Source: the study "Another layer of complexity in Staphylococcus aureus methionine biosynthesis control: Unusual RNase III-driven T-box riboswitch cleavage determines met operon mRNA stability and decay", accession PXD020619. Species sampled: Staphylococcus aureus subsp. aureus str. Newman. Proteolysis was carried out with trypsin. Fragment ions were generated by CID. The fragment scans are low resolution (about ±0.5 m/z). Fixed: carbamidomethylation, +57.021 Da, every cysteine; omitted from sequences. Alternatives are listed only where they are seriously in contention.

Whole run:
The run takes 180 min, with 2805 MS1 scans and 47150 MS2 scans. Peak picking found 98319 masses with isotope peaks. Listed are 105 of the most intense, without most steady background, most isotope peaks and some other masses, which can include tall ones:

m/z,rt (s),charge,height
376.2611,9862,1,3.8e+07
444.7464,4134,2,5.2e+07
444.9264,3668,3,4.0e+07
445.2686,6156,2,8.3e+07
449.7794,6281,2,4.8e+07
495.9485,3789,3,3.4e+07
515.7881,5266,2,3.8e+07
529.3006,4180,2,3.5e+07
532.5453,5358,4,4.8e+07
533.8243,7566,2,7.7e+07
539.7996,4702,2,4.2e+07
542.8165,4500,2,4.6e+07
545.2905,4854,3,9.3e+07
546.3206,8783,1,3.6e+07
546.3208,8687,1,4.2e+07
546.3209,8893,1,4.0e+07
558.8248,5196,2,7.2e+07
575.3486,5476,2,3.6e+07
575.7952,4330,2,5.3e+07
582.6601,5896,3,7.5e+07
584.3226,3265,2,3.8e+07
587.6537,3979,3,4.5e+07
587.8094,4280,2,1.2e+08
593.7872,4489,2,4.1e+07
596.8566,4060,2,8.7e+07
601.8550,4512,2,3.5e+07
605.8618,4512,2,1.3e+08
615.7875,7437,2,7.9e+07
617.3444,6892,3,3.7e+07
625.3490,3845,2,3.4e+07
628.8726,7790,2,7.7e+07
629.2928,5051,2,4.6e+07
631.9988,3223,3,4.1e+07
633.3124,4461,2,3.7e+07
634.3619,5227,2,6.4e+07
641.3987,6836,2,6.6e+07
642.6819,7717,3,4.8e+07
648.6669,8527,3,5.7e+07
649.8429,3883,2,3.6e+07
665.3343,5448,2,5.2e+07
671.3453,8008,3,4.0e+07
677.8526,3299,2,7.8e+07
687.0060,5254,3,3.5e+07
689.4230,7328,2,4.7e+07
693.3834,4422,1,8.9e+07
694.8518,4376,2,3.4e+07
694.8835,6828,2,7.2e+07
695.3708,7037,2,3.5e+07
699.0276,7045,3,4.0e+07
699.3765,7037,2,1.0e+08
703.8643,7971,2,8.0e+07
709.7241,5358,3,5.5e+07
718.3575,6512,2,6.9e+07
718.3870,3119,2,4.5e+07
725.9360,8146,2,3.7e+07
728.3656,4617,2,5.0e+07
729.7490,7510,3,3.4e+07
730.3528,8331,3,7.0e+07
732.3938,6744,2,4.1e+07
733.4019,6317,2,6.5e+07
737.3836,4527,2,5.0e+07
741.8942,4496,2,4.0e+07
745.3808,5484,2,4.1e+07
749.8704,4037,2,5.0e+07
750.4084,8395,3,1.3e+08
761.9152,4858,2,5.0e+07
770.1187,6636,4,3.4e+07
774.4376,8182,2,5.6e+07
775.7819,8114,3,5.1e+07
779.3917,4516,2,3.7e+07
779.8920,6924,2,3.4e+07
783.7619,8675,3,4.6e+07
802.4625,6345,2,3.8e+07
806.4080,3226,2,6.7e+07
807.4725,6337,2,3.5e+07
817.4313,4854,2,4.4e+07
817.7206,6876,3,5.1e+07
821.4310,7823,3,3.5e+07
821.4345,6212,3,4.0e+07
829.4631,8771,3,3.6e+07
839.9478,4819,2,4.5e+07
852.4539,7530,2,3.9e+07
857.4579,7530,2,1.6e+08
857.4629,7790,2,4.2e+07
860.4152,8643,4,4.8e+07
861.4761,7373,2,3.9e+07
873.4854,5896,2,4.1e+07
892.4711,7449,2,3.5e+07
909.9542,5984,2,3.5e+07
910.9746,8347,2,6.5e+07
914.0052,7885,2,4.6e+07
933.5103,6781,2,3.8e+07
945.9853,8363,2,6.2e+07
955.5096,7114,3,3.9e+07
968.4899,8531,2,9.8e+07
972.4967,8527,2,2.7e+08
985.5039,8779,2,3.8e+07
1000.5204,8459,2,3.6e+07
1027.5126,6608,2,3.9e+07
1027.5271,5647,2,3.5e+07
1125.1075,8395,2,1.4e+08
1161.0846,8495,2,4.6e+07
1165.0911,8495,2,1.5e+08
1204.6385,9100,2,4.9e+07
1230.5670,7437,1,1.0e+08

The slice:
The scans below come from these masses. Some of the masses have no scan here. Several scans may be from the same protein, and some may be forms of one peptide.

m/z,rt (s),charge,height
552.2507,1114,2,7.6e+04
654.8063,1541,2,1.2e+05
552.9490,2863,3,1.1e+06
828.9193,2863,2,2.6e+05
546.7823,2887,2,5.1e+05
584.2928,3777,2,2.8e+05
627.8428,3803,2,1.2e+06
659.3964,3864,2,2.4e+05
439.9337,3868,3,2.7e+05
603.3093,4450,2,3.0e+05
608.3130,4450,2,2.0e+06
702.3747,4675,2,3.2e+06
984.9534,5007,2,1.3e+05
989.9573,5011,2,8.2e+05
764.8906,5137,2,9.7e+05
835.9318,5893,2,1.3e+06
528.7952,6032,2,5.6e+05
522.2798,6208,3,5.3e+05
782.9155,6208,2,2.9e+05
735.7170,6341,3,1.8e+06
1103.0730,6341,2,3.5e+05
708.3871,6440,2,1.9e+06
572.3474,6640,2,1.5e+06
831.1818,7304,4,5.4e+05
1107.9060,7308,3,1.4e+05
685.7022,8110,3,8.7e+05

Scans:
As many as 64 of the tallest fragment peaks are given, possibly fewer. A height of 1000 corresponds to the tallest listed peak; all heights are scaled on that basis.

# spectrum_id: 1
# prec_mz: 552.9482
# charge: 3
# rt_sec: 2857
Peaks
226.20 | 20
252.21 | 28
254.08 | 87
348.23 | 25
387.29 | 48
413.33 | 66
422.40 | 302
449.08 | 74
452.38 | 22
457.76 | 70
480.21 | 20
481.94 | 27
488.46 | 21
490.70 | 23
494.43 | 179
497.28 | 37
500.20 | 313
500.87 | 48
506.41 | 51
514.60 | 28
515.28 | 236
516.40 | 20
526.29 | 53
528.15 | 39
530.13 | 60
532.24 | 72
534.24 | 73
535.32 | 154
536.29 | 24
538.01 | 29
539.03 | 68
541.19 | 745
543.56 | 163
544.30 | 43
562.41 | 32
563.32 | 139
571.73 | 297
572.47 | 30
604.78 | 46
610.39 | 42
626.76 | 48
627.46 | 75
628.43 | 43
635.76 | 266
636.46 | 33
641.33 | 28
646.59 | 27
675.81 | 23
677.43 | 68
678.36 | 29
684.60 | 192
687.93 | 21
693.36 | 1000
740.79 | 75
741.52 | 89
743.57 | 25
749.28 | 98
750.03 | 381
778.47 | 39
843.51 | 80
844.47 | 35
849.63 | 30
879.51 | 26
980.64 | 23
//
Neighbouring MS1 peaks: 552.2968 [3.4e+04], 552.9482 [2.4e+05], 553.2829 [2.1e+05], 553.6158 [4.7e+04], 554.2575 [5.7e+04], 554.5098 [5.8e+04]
Candidate: GTIDQIDK(+8.01)TNNTYR(+10.01)
Est. probability: 99%
Other candidates: none
Assigned peaks:
* 254.08 = b3-H2O
* 348.23 = y2
* 387.29 = b4
* 457.76 = y7²⁺
* 494.43 = y12-H2O³⁺
* 497.28 = b5-H2O
* 500.20 = y12³⁺
* 515.28 = b5 or y8²⁺
* 563.32 = y4
* 571.73 = y9²⁺
* 610.39 = b6-H2O
* 635.76 = y10²⁺
* 677.43 = y5
* 678.36 = y5 iso1
* 684.60 = y11-H2O²⁺
* 693.36 = y11²⁺
* 750.03 = y12²⁺
* 778.47 = y6
* 879.51 = b8
* 980.64 = b9

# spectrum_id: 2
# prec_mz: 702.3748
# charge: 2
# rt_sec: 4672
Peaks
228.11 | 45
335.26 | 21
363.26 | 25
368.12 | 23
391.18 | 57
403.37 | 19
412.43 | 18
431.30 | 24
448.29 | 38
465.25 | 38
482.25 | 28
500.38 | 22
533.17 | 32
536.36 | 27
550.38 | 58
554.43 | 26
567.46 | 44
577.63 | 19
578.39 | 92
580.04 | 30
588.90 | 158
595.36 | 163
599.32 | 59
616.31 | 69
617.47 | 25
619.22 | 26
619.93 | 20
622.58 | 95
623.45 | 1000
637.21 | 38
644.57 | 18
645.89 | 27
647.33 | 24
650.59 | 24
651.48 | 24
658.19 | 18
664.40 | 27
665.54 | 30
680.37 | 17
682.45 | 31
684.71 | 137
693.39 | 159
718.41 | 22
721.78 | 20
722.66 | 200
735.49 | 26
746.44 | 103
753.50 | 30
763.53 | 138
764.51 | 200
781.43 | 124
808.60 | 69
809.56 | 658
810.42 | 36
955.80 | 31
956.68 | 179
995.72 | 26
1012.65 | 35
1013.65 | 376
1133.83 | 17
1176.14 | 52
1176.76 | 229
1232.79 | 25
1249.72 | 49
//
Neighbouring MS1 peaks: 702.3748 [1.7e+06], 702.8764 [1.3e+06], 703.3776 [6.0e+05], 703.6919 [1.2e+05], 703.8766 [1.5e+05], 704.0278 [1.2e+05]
Candidate: LNYGFSVPNSAVK(+8.01)
Est. probability: 99%
Other candidates: none
Assigned peaks:
* 228.11 = b2
* 363.26 = a3
* 391.18 = b3
* 412.43 = y4
* 431.30 = b4-NH3
* 448.29 = b4
* 567.46 = a5
* 578.39 = b5-NH3
* 588.90 = y11²⁺
* 595.36 = b5
* 623.45 = y6
* 645.89 = y12²⁺
* 664.40 = b6-H2O
* 682.45 = b6
* 693.39 = precursor-H2O²⁺
* 722.66 = y7
* 753.50 = a7
* 763.53 = b7-H2O
* 764.51 = b7-NH3
* 781.43 = b7
* 809.56 = y8
* 810.42 = y8 iso1
* 956.68 = y9
* 995.72 = y10-H2O
* 1013.65 = y10
* 1176.76 = y11
* 1232.79 = b12-NH3
* 1249.72 = b12

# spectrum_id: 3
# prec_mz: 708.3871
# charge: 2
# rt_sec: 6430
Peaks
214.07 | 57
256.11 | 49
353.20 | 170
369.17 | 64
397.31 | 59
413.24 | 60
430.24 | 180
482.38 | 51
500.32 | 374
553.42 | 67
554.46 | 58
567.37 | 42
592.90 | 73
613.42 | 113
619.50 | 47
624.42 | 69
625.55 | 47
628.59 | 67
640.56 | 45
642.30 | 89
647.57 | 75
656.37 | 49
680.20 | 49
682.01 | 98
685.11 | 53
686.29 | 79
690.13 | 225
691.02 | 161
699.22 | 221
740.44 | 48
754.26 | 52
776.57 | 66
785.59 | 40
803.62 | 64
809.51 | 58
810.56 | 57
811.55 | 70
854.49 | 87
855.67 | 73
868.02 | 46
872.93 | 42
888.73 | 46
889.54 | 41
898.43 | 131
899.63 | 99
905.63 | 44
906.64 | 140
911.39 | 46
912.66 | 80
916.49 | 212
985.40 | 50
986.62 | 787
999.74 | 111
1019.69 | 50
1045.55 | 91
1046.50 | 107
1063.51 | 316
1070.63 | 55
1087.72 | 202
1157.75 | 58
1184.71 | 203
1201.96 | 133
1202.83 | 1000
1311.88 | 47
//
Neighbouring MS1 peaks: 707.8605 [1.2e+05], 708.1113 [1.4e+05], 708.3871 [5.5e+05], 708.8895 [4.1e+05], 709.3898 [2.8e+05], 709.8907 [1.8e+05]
Candidate: NVDTPLYLFPTK(+8.01)
Est. probability: 99%
Other candidates: none
Assigned peaks:
* 214.07 = b2
* 256.11 = y2
* 353.20 = y3
* 413.24 = b4-NH3
* 430.24 = b4
* 482.38 = y4-H2O
* 500.32 = y4
* 613.42 = y5
* 699.22 = precursor-H2O²⁺
* 776.57 = y6
* 898.43 = b8-H2O
* 916.49 = b8
* 986.62 = y8
* 1045.55 = b9-H2O
* 1046.50 = b9-NH3
* 1063.51 = b9
* 1070.63 = y9-NH3
* 1087.72 = y9
* 1184.71 = y10-H2O
* 1202.83 = y10

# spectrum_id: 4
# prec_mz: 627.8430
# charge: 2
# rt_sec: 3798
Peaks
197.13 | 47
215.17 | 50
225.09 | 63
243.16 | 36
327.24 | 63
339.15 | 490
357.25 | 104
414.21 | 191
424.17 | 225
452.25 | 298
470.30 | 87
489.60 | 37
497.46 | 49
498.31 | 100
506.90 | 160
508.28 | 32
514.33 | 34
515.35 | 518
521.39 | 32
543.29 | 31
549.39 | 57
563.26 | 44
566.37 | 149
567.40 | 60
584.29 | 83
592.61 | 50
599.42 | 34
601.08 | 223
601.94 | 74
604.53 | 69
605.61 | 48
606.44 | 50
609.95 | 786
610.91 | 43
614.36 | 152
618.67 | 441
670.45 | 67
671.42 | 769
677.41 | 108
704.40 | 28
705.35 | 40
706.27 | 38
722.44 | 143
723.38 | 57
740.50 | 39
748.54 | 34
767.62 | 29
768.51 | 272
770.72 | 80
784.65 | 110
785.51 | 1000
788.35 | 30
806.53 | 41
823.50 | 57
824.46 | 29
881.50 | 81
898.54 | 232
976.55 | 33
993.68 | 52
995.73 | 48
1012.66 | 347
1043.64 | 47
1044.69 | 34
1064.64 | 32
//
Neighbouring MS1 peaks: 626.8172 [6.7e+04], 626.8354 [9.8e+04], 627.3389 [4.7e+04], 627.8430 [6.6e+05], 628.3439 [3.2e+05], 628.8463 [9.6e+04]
Candidate: ELNLNGVTSTAK(+8.01)
Est. probability: 99%
Other candidates: none
Assigned peaks:
* 215.17 = a2
* 225.09 = b2-H2O
* 243.16 = b2
* 327.24 = y3
* 339.15 = b3-H2O
* 357.25 = b3
* 414.21 = y4
* 452.25 = b4-H2O
* 470.30 = b4
* 498.31 = y5-NH3
* 506.90 = y10²⁺
* 515.35 = y5
* 566.37 = b5-H2O
* 584.29 = b5
* 614.36 = y6
* 618.67 = precursor-H2O²⁺
* 671.42 = y7
* 722.44 = b7-H2O
* 740.50 = b7
* 768.51 = y8-NH3
* 785.51 = y8
* 823.50 = b8-H2O
* 881.50 = y9-NH3
* 898.54 = y9
* 1012.66 = y10

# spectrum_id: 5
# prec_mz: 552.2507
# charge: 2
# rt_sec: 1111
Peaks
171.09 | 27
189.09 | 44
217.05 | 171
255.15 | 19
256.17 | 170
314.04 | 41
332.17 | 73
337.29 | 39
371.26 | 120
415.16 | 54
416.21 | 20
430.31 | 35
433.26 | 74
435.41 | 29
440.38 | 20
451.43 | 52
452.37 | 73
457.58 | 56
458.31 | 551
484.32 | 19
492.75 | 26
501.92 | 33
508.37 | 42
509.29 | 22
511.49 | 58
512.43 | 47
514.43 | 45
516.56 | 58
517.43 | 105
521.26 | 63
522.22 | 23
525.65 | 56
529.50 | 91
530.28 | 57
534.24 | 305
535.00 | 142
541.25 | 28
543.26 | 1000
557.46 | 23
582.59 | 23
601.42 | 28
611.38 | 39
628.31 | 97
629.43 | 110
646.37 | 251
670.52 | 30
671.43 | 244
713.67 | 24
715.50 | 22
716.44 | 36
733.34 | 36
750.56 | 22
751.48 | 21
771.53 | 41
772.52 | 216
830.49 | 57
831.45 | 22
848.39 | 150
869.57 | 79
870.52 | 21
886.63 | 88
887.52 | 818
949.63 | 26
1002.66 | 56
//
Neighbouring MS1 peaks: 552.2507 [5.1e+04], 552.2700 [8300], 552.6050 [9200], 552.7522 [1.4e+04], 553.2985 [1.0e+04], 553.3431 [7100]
Candidate: TDDTNVSDTK(+8.01)
Est. probability: 99%
Other candidates: none
Assigned peaks:
* 189.09 = a2
* 217.05 = b2
* 256.17 = y2
* 332.17 = b3
* 371.26 = y3
* 415.16 = b4-H2O
* 433.26 = b4
* 440.38 = y4-H2O
* 458.31 = y4
* 501.92 = y9²⁺
* 543.26 = precursor-H2O²⁺
* 557.46 = y5
* 628.31 = b6-H2O
* 629.43 = b6-NH3
* 646.37 = b6
* 671.43 = y6
* 716.44 = b7-NH3
* 733.34 = b7
* 772.52 = y7
* 848.39 = b8
* 869.57 = y8-H2O
* 887.52 = y8
* 1002.66 = y9

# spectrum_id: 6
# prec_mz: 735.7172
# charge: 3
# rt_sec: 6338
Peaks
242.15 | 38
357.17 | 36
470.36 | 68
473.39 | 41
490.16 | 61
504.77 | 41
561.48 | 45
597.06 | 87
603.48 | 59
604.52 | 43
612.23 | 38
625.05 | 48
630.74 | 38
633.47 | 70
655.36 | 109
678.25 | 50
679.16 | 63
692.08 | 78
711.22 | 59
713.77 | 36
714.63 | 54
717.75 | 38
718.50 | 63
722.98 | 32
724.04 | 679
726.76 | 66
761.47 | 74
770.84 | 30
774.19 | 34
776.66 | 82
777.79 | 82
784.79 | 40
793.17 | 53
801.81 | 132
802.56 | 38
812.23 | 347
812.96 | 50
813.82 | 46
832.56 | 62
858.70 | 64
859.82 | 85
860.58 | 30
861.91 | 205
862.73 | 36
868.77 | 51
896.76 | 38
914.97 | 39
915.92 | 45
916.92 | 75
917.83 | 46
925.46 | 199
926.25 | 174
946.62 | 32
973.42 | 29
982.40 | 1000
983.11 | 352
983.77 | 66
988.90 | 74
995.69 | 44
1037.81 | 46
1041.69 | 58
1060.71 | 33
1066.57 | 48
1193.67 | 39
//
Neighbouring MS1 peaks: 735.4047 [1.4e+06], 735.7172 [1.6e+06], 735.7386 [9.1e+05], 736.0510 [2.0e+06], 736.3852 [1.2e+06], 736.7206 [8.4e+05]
Candidate: QTFLLGGGHDIAYAQYLATR(+10.01)
Est. probability: 99%
Other candidates: none
Assigned peaks:
* 357.17 = y3
* 470.36 = y4
* 597.06 = b12-H2O²⁺
* 603.48 = b5
* 633.47 = y5
* 722.98 = b14²⁺
* 761.47 = y6
* 801.81 = y15²⁺
* 832.56 = y7
* 858.70 = y16²⁺
* 859.82 = b16-H2O²⁺
* 925.46 = b17²⁺
* 995.69 = y8
* 1066.57 = y9

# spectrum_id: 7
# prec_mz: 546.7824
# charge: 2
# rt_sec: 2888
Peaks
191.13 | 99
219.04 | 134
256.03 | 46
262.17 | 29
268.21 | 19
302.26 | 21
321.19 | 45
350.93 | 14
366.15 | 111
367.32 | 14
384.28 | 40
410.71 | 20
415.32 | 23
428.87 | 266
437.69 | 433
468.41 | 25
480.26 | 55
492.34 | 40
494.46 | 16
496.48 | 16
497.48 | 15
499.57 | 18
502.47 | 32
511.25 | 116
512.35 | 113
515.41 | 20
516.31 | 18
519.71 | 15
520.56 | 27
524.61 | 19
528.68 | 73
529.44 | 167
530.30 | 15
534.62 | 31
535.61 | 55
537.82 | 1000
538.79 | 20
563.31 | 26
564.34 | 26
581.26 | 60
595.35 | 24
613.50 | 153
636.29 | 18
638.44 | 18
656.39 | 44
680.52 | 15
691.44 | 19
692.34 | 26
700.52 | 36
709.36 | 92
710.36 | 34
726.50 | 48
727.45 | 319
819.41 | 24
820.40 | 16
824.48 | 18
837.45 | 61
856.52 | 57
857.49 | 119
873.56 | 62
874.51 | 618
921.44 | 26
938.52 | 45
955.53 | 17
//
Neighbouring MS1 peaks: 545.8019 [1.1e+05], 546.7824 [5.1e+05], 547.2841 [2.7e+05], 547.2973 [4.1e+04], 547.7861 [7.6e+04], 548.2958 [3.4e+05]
Candidate: AFFNTQQTK(+8.01)
Est. probability: 99%
Other candidates: none
Assigned peaks:
* 191.13 = a2
* 219.04 = b2
* 366.15 = b3
* 384.28 = y3
* 428.87 = y7-H2O²⁺
* 437.69 = y7²⁺
* 480.26 = b4
* 511.25 = y8²⁺
* 512.35 = y4
* 537.82 = precursor-H2O²⁺
* 563.31 = b5-H2O
* 581.26 = b5
* 595.35 = y5-H2O
* 613.50 = y5
* 692.34 = b6-NH3
* 709.36 = b6
* 727.45 = y6
* 819.41 = b7-H2O
* 837.45 = b7
* 856.52 = y7-H2O
* 857.49 = y7-NH3
* 874.51 = y7
* 921.44 = b8-NH3
* 938.52 = b8

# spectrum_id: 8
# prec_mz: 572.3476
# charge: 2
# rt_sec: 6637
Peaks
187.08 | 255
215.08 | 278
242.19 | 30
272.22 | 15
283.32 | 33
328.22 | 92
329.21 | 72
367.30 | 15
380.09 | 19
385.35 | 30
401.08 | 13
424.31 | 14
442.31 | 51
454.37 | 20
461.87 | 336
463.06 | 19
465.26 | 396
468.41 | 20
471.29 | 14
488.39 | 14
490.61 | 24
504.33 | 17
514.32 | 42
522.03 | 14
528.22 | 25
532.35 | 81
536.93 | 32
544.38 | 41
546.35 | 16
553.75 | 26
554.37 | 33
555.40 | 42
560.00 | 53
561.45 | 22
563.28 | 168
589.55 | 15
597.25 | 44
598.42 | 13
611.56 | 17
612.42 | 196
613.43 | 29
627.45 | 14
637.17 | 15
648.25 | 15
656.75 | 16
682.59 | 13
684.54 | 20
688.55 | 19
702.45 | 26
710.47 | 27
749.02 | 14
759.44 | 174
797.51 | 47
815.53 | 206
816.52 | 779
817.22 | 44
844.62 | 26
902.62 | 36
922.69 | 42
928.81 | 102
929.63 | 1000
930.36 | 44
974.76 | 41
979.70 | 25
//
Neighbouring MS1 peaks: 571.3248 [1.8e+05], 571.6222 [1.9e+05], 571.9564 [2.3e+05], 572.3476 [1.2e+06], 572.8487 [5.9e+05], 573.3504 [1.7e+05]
Candidate: TLIGFGLLSSK(+8.01)
Est. probability: 99%
Other candidates: none
Assigned peaks:
* 187.08 = a2
* 215.08 = b2
* 242.19 = y2
* 328.22 = b3
* 329.21 = y3
* 385.35 = b4
* 442.31 = y4
* 465.26 = y9²⁺
* 514.32 = b5-H2O
* 532.35 = b5
* 555.40 = y5
* 561.45 = a6
* 563.28 = precursor-H2O²⁺
* 612.42 = y6
* 613.43 = y6 iso1
* 684.54 = b7-H2O
* 702.45 = b7
* 759.44 = y7
* 797.51 = b8-H2O
* 815.53 = b8
* 816.52 = y8
* 902.62 = b9
* 929.63 = y9

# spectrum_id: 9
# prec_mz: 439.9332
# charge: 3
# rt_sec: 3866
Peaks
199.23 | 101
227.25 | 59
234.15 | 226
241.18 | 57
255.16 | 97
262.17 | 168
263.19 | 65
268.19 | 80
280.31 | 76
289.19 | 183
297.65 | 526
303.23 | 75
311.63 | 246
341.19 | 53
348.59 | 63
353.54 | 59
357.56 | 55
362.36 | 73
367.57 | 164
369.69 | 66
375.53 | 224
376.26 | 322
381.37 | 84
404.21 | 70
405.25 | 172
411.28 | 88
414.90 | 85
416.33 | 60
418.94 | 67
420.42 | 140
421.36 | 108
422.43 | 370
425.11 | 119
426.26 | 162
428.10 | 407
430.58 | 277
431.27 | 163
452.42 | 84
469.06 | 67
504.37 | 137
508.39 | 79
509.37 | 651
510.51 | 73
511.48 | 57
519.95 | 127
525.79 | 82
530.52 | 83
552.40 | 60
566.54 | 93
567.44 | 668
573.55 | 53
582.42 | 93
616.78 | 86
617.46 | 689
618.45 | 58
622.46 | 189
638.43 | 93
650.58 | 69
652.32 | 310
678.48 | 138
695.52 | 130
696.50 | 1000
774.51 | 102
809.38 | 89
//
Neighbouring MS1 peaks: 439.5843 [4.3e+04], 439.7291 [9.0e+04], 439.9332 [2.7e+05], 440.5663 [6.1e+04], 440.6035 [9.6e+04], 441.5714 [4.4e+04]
Candidate: LR(+10.01)TQIEDALIK(+8.01)
Est. probability: 99%
Other candidates: none
Assigned peaks:
* 255.16 = b4²⁺
* 262.17 = b2-H2O
* 268.19 = y2
* 280.31 = b2
* 311.63 = b5²⁺
* 376.26 = b6²⁺
* 381.37 = y3 or b3
* 405.25 = y7²⁺
* 452.42 = y4
* 509.37 = b4
* 510.51 = b4 iso1
* 519.95 = y9²⁺
* 525.79 = b9²⁺
* 567.44 = y5
* 582.42 = b10²⁺
* 622.46 = b5
* 696.50 = y6
* 809.38 = y7

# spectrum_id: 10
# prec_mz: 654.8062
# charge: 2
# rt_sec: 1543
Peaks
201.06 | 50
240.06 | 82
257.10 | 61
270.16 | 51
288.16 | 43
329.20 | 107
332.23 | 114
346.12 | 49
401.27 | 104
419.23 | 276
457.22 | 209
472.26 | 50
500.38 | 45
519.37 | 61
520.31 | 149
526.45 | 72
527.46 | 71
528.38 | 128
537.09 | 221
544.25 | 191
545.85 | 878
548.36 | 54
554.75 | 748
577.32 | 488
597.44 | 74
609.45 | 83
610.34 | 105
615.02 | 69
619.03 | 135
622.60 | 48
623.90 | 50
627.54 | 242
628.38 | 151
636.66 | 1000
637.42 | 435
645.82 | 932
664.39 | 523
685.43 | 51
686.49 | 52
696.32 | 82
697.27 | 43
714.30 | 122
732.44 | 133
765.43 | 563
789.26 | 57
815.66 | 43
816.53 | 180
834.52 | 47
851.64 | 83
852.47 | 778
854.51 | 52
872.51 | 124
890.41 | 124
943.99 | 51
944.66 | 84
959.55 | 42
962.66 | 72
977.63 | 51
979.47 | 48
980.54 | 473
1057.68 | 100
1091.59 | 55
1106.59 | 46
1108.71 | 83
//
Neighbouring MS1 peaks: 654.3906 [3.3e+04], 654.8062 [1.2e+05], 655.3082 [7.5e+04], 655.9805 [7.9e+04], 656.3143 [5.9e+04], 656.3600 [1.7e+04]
Candidate: AEQQSTSGTSFR(+10.01)
Est. probability: 99%
Other candidates: none
Assigned peaks:
* 201.06 = b2
* 329.20 = b3
* 332.23 = y2
* 401.27 = y3-H2O
* 419.23 = y3
* 457.22 = b4
* 520.31 = y4
* 544.25 = b5
* 554.75 = y10²⁺
* 577.32 = y5
* 610.34 = y11-H2O²⁺
* 645.82 = precursor-H2O²⁺
* 664.39 = y6
* 714.30 = b7-H2O
* 732.44 = b7
* 765.43 = y7
* 789.26 = b8
* 834.52 = y8-H2O
* 852.47 = y8
* 872.51 = b9-H2O
* 890.41 = b9
* 959.55 = b10-H2O
* 980.54 = y9
* 1091.59 = y10-NH3
* 1106.59 = b11-H2O
* 1108.71 = y10

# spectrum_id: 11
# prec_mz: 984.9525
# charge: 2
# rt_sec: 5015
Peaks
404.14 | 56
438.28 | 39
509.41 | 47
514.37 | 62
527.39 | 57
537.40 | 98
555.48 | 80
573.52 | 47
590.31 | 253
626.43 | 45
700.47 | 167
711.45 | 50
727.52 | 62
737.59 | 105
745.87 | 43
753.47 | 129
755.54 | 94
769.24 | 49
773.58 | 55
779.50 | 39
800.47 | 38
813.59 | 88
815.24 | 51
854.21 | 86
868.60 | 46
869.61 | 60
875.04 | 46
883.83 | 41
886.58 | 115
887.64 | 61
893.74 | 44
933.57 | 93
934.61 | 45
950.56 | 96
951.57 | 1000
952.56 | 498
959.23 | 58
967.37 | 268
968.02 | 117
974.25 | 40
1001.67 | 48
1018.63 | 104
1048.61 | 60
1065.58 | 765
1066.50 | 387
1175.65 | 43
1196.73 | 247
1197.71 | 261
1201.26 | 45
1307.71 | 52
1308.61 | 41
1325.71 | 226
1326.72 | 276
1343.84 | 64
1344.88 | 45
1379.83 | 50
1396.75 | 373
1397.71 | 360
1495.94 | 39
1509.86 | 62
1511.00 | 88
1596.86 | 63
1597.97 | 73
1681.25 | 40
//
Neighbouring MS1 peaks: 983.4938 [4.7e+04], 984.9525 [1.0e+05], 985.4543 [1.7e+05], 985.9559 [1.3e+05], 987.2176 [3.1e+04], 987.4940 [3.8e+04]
Candidate: VSSVSIAEMNPTYDADNR
Est. probability: 99%
Other candidates: none
Assigned peaks:
* 555.48 = b6-H2O
* 573.52 = b6
* 590.31 = y5
* 626.43 = b7-H2O
* 753.47 = y6
* 755.54 = b8-H2O
* 773.58 = b8
* 886.58 = b9-H2O
* 887.64 = b9-H2O iso1
* 933.57 = y8-H2O
* 951.57 = y8
* 952.56 = y8 iso1
* 1001.67 = b10-NH3
* 1018.63 = b10
* 1048.61 = y9-NH3
* 1065.58 = y9
* 1066.50 = y9 iso1
* 1196.73 = y10
* 1307.71 = y11-H2O
* 1325.71 = y11
* 1379.83 = b13
* 1396.75 = y12
* 1397.71 = y12 iso1
* 1509.86 = y13
* 1596.86 = y14
* 1597.97 = y14 iso1

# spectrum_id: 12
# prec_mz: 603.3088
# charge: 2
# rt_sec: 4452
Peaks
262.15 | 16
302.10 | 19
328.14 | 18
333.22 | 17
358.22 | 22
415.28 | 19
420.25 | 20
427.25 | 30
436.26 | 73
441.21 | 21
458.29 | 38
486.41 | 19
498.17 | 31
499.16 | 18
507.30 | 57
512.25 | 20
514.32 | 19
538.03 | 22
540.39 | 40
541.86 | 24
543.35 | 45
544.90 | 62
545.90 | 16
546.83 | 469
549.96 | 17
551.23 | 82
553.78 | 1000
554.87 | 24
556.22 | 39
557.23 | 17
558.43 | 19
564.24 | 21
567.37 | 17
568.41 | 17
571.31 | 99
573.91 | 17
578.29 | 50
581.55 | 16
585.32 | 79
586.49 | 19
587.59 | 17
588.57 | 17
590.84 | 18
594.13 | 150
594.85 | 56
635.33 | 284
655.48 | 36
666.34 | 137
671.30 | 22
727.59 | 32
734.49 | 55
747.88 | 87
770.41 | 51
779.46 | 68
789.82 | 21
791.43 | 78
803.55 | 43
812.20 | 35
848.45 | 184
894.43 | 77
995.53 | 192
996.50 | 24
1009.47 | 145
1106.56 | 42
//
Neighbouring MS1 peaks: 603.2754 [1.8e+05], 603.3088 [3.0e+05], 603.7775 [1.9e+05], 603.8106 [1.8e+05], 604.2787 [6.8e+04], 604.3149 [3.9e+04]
Candidate: LPFGGVGASGMGR
Est. probability: 99%
Other candidates: none
Assigned peaks:
* 358.22 = b3
* 420.25 = y4
* 507.30 = y5
* 543.35 = a6
* 546.83 = y12²⁺
* 571.31 = b6
* 578.29 = y6
* 594.13 = precursor-H2O²⁺
* 635.33 = y7
* 734.49 = y8
* 791.43 = y9
* 848.45 = y10
* 995.53 = y11
* 996.50 = y11 iso1

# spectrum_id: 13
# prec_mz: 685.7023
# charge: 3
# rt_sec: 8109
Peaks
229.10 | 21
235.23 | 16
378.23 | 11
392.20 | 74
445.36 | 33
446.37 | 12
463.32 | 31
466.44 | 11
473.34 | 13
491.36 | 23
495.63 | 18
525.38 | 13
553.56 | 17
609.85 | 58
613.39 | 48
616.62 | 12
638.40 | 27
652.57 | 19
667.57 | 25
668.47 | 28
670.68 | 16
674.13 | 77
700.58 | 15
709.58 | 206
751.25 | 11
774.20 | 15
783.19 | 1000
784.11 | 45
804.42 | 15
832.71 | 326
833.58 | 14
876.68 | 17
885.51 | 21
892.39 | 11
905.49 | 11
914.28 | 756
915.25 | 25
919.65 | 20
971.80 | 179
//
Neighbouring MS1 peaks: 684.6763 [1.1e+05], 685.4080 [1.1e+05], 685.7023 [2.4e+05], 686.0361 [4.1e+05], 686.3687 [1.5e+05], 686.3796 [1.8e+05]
Candidate: IDYVFADELLSHVSPTIK(+8.01)
Est. probability: 99%
Other candidates: none
Assigned peaks:
* 229.10 = b2
* 392.20 = b3
* 463.32 = a4
* 491.36 = b4
* 609.85 = y16³⁺
* 638.40 = b5
* 674.13 = y12²⁺
* 709.58 = y13²⁺ or b6
* 783.19 = y14²⁺
* 832.71 = y15²⁺
* 885.51 = b16-H2O²⁺
* 914.28 = y16²⁺
* 971.80 = y17²⁺

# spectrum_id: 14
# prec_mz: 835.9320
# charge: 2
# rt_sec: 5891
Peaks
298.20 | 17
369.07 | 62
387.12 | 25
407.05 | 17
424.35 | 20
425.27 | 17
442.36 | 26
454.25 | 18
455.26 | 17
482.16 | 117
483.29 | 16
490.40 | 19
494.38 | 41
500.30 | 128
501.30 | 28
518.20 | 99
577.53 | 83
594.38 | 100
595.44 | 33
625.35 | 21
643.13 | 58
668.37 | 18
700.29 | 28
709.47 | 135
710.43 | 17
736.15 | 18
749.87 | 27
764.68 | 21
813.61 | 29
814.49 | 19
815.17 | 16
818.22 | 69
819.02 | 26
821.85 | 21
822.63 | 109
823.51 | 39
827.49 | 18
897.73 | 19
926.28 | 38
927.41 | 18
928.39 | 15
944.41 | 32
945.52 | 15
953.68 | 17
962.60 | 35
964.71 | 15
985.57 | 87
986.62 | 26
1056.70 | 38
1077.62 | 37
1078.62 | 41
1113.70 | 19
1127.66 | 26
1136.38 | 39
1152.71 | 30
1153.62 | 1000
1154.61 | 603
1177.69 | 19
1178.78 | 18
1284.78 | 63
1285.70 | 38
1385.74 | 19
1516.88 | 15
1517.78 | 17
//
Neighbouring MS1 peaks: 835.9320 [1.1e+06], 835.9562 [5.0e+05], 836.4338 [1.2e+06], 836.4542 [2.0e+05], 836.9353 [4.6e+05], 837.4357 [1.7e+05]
Candidate: ATLTMPAYIDPENVK(+8.01)
Est. probability: 99%
Other candidates: none
Assigned peaks:
* 500.30 = b5-H2O
* 518.20 = b5
* 577.53 = y10²⁺
* 594.38 = y5
* 595.44 = y5 iso1
* 643.13 = y11²⁺
* 709.47 = y6
* 710.43 = y6 iso1
* 822.63 = y7
* 823.51 = y7 iso1
* 962.60 = b9
* 985.57 = y8
* 986.62 = y8 iso1
* 1056.70 = y9
* 1077.62 = b10
* 1153.62 = y10
* 1154.61 = y10 iso1
* 1284.78 = y11

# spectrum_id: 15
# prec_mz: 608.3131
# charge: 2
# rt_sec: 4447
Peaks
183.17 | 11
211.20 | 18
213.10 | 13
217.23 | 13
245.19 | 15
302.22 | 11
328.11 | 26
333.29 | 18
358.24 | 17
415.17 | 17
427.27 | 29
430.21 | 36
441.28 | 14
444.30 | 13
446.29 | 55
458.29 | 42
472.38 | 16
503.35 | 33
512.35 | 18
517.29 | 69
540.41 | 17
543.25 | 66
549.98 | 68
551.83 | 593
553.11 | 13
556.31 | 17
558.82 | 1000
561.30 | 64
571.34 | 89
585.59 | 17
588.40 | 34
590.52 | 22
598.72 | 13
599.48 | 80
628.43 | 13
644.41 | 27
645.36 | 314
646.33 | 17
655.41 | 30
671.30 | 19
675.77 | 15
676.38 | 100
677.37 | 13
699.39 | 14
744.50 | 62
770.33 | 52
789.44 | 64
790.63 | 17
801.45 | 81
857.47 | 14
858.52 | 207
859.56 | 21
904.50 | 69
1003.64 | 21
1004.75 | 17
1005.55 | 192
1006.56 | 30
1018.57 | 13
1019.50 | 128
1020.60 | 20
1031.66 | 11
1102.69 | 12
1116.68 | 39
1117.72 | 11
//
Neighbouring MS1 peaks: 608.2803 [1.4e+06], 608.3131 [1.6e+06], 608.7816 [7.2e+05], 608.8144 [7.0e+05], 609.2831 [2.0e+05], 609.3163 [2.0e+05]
Against scan 12, the neutral mass is about 10.01 Da heavier. Recurring here: scan 12's b6. Shifted by that mass: scan 12's y4 to 430.21, y5 to 517.29, y6 to 588.40, y7 to 645.36, y8 to 744.50.
Candidate: LPFGGVGASGMGR(+10.01)
Est. probability: 99%
Other candidates: none
Assigned peaks:
* 430.21 = y4
* 503.35 = y11²⁺
* 517.29 = y5
* 551.83 = y12²⁺
* 571.34 = b6
* 588.40 = y6
* 599.48 = precursor-H2O²⁺
* 645.36 = y7
* 646.33 = y7 iso1
* 744.50 = y8
* 801.45 = y9
* 858.52 = y10
* 859.56 = y10 iso1
* 1003.64 = a12
* 1005.55 = y11
* 1006.56 = y11 iso1

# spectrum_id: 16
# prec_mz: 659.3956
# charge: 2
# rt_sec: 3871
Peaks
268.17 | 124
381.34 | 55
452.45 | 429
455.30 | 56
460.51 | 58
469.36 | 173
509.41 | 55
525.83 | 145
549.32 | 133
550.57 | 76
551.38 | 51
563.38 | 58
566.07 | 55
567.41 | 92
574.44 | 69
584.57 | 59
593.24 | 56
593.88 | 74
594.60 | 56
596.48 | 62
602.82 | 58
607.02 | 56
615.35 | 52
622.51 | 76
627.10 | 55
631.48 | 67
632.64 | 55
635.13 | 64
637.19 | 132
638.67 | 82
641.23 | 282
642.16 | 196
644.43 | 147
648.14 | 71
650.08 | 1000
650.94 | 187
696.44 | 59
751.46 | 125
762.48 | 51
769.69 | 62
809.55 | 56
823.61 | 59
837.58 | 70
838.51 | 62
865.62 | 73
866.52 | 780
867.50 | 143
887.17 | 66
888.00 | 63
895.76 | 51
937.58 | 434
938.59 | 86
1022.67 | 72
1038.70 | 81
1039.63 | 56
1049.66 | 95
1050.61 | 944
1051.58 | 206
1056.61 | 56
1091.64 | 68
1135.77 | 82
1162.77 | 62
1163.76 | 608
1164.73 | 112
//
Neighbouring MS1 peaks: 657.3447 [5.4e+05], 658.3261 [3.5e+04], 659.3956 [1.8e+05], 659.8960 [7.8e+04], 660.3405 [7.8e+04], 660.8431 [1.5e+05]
The same neutral mass as scan 9, at another charge and at about the same time. Shared peaks include scan 9's b4, b5, b9²⁺, y2, y4, y5, y6 and y7.
Candidate: LR(+10.01)TQIEDALIK(+8.01)
Est. probability: 98%
Other candidates: none
Assigned peaks:
* 268.17 = y2
* 452.45 = y4
* 469.36 = y8²⁺ or b8²⁺
* 509.41 = b4
* 525.83 = b9²⁺
* 549.32 = y5-H2O
* 567.41 = y5
* 622.51 = b5
* 650.08 = precursor-H2O²⁺
* 696.44 = y6
* 751.46 = b6
* 809.55 = y7
* 866.52 = b7
* 867.50 = b7 iso1
* 937.58 = y8
* 938.59 = y8 iso1
* 1022.67 = a9
* 1038.70 = y9
* 1039.63 = y9 iso1
* 1050.61 = b9
* 1051.58 = b9 iso1
* 1135.77 = a10
* 1163.76 = b10
* 1164.73 = b10 iso1

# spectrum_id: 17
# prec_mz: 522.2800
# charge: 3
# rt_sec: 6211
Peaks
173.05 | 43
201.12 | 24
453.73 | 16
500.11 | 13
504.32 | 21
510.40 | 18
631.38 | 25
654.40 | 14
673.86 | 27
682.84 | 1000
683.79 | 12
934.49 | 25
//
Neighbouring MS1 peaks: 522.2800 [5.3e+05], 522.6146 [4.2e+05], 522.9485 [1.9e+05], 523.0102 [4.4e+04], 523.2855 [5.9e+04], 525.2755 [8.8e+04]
Candidate: SIGYK(+8.01)DDFLSYLK(+8.01)
Est. probability: 90%
Other candidates: none
Assigned peaks:
* 173.05 = a2
* 201.12 = b2
* 631.38 = y5
* 673.86 = y11-H2O²⁺
* 682.84 = y11²⁺
* 934.49 = b8

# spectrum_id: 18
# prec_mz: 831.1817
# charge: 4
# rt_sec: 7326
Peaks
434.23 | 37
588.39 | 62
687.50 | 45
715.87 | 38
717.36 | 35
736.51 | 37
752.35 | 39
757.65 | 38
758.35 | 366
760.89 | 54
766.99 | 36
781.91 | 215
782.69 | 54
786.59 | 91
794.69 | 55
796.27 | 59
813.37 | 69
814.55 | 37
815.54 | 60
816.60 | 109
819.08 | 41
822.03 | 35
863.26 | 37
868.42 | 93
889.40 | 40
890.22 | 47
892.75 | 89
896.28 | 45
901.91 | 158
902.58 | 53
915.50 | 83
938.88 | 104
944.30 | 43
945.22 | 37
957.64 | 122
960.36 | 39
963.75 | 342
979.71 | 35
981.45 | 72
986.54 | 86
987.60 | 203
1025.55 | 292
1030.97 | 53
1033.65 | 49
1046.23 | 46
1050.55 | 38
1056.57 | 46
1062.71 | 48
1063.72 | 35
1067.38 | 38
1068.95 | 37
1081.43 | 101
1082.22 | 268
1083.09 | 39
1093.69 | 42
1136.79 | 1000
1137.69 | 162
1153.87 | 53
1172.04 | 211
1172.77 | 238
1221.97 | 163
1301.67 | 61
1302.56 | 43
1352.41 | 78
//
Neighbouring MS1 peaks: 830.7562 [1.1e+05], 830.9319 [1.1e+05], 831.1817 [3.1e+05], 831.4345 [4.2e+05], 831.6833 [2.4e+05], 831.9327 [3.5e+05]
Candidate: FTNAGQTCVAPDYILVHESVK(+8.01)DDLITALSK(+8.01)
Est. probability: 90%
Other candidates: none
Assigned peaks:
* 434.23 = b4
* 736.51 = y7-NH3
* 758.35 = y20³⁺
* 781.91 = y21³⁺
* 786.59 = y14²⁺
* 868.42 = y8 or y23³⁺
* 892.75 = y16²⁺
* 901.91 = y24³⁺
* 963.75 = y26³⁺
* 987.60 = y27³⁺
* 1025.55 = y28³⁺
* 1050.55 = b10
* 1136.79 = y20²⁺
* 1172.04 = y21²⁺
* 1221.97 = y22²⁺
* 1301.67 = y23²⁺
* 1352.41 = y24²⁺

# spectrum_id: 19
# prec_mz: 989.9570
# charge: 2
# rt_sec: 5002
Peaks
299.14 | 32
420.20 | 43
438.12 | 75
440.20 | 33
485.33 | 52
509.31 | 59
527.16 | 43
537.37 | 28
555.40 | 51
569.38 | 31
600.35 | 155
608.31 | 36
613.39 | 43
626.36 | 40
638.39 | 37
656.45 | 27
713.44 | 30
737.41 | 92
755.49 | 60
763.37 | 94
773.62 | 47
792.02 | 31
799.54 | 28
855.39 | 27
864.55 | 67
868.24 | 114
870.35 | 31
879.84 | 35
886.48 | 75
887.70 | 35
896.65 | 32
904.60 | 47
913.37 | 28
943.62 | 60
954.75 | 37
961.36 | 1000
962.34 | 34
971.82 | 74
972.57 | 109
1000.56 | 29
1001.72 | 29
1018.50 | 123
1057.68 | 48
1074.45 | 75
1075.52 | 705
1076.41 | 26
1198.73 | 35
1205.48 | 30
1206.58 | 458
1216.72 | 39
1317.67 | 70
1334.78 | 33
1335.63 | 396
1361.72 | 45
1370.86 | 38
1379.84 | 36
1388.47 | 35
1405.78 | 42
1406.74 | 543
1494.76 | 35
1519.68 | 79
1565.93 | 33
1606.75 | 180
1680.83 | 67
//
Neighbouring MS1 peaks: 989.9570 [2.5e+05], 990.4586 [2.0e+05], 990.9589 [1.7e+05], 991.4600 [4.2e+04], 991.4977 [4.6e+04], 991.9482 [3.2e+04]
Against scan 11, the neutral mass is about 10.01 Da heavier. The peaks in common include scan 11's b8, b10 and b13. Moved by the same mass: scan 11's y5 to 600.35, y6 to 763.37, y8 to 961.36, y9 to 1075.52, y10 to 1206.58.
Candidate: VSSVSIAEMNPTYDADNR(+10.01)
Est. probability: 99%
Other candidates: none
Assigned peaks:
* 299.14 = y2
* 485.33 = y4
* 555.40 = b6-H2O
* 600.35 = y5
* 626.36 = b7-H2O
* 755.49 = b8-H2O
* 763.37 = y6
* 773.62 = b8
* 864.55 = y7
* 886.48 = b9-H2O
* 904.60 = b9
* 961.36 = y8
* 962.34 = y8 iso1
* 1000.56 = b10-H2O
* 1018.50 = b10
* 1075.52 = y9
* 1076.41 = y9 iso1
* 1198.73 = b12-H2O
* 1206.58 = y10
* 1216.72 = b12
* 1317.67 = y11-H2O
* 1335.63 = y11
* 1361.72 = b13-H2O
* 1379.84 = b13
* 1406.74 = y12
* 1494.76 = b14
* 1519.68 = y13
* 1606.75 = y14
* 1680.83 = b16

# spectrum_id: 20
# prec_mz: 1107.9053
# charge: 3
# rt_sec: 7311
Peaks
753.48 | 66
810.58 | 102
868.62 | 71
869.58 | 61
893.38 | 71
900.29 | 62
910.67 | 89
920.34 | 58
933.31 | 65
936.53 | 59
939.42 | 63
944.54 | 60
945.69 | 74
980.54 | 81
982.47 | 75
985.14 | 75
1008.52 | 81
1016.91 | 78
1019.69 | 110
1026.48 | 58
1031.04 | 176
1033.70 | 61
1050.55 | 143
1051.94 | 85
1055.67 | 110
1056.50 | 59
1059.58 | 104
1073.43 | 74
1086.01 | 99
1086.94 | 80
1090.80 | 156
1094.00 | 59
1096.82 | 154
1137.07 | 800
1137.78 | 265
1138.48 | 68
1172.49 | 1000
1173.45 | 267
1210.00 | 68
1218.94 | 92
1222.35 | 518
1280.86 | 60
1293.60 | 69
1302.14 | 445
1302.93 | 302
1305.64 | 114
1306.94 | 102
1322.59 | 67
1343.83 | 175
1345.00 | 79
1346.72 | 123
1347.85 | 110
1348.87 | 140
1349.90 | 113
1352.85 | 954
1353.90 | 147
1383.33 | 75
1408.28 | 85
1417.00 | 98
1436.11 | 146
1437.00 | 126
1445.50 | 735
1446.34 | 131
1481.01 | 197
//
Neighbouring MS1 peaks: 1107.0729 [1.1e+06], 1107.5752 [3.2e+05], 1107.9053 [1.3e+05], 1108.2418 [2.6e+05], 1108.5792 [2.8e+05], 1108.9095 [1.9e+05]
Same neutral mass as scan 18, in a different charge state and at about the same time. Shared peaks include that scan's b10, y20²⁺, y21²⁺ and y23²⁺.
Candidate: FTNAGQTCVAPDYILVHESVK(+8.01)DDLITALSK(+8.01)
Est. probability: 55%
Other candidates: none
Assigned peaks:
* 753.48 = y7
* 868.62 = y8
* 1031.04 = y18²⁺
* 1050.55 = b10
* 1137.07 = y20²⁺
* 1172.49 = y21²⁺
* 1302.14 = y23²⁺
* 1305.64 = y12

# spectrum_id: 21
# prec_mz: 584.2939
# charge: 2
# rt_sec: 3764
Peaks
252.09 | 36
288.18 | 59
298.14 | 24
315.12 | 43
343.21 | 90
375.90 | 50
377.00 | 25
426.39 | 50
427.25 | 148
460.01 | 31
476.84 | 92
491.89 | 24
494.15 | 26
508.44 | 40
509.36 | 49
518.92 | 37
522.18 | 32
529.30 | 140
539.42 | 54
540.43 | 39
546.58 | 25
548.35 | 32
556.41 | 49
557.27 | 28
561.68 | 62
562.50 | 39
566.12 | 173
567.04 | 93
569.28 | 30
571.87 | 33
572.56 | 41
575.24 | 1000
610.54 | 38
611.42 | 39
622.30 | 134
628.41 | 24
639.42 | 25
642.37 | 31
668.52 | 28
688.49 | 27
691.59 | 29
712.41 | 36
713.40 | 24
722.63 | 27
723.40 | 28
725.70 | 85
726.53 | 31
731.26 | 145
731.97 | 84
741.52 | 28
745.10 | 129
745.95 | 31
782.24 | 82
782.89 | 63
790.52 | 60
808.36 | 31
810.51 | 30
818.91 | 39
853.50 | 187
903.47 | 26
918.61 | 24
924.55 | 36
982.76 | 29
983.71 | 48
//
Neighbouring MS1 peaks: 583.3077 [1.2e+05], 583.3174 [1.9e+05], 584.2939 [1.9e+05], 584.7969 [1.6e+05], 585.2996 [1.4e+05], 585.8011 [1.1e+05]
Candidate: QGEPNLWTGR(+10.01)
Est. probability: 99%
Other candidates: none
Assigned peaks:
* 298.14 = b3-NH3
* 315.12 = b3
* 343.21 = y3
* 427.25 = y7²⁺
* 529.30 = y4
* 575.24 = precursor-H2O²⁺
* 622.30 = b6-NH3
* 639.42 = b6
* 642.37 = y5
* 808.36 = b7-NH3
* 853.50 = y7

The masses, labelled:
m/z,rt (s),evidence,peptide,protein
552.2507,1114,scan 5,TDDTNVSDTK(+8.01),clfA
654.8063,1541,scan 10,AEQQSTSGTSFR(+10.01),hutG
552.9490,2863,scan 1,GTIDQIDK(+8.01)TNNTYR(+10.01),clfA
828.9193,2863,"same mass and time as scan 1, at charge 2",GTIDQIDK(+8.01)TNNTYR(+10.01),clfA
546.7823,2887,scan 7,AFFNTQQTK(+8.01),Aldehyde dehydrogenase (A0A0H3KDU5)
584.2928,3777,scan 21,QGEPNLWTGR(+10.01),hutG
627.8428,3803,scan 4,ELNLNGVTSTAK(+8.01),clfA
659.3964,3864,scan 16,LR(+10.01)TQIEDALIK(+8.01),SAV1398
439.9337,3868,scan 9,LR(+10.01)TQIEDALIK(+8.01),SAV1398
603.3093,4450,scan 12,LPFGGVGASGMGR,Aldehyde dehydrogenase (A0A0H3KDU5)
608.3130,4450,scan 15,LPFGGVGASGMGR(+10.01),Aldehyde dehydrogenase (A0A0H3KDU5)
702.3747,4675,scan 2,LNYGFSVPNSAVK(+8.01),clfA
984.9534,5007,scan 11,VSSVSIAEMNPTYDADNR,hutG
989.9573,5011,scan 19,VSSVSIAEMNPTYDADNR(+10.01),hutG
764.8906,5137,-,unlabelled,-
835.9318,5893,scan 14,ATLTMPAYIDPENVK(+8.01),clfA
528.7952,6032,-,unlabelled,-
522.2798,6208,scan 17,SIGYK(+8.01)DDFLSYLK(+8.01),nadC
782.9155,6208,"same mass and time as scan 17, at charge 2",SIGYK(+8.01)DDFLSYLK(+8.01),nadC
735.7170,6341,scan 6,QTFLLGGGHDIAYAQYLATR(+10.01),hutG
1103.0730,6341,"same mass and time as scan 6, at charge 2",QTFLLGGGHDIAYAQYLATR(+10.01),hutG
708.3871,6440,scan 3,NVDTPLYLFPTK(+8.01),Aldehyde dehydrogenase (A0A0H3KDU5)
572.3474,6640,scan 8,TLIGFGLLSSK(+8.01),clfA
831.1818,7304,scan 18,FTNAGQTCVAPDYILVHESVK(+8.01)DDLITALSK(+8.01),Aldehyde dehydrogenase (A0A0H3KDU5)
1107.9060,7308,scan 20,FTNAGQTCVAPDYILVHESVK(+8.01)DDLITALSK(+8.01) (uncertain),"Aldehyde dehydrogenase (A0A0H3KDU5), if the peptide is right"
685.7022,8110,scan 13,IDYVFADELLSHVSPTIK(+8.01),hutG

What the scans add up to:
- Scans 1, 2, 4, 5, 8 and 14: 6 peptides of Clumping factor A (clfA, Q53653). These scans cover residues 25-35, 68-77, 259-271, 282-293, 331-345 and 382-395 of its 933 residues.
- Scans 3, 7, 12, 15 and 18: 4 peptides of Aldehyde dehydrogenase (NWMN_1858, A0A0H3KDU5). These scans cover residues 13-21, 86-97, 237-266 and 402-414 of its 459 residues. Scan 20 may belong here too.
- Scans 6, 10, 11, 13, 19 and 21: 5 peptides of Formimidoylglutamase (hutG, A6QJH5). These scans cover residues 4-13, 122-141, 162-173, 207-224 and 280-297 of its 311 residues.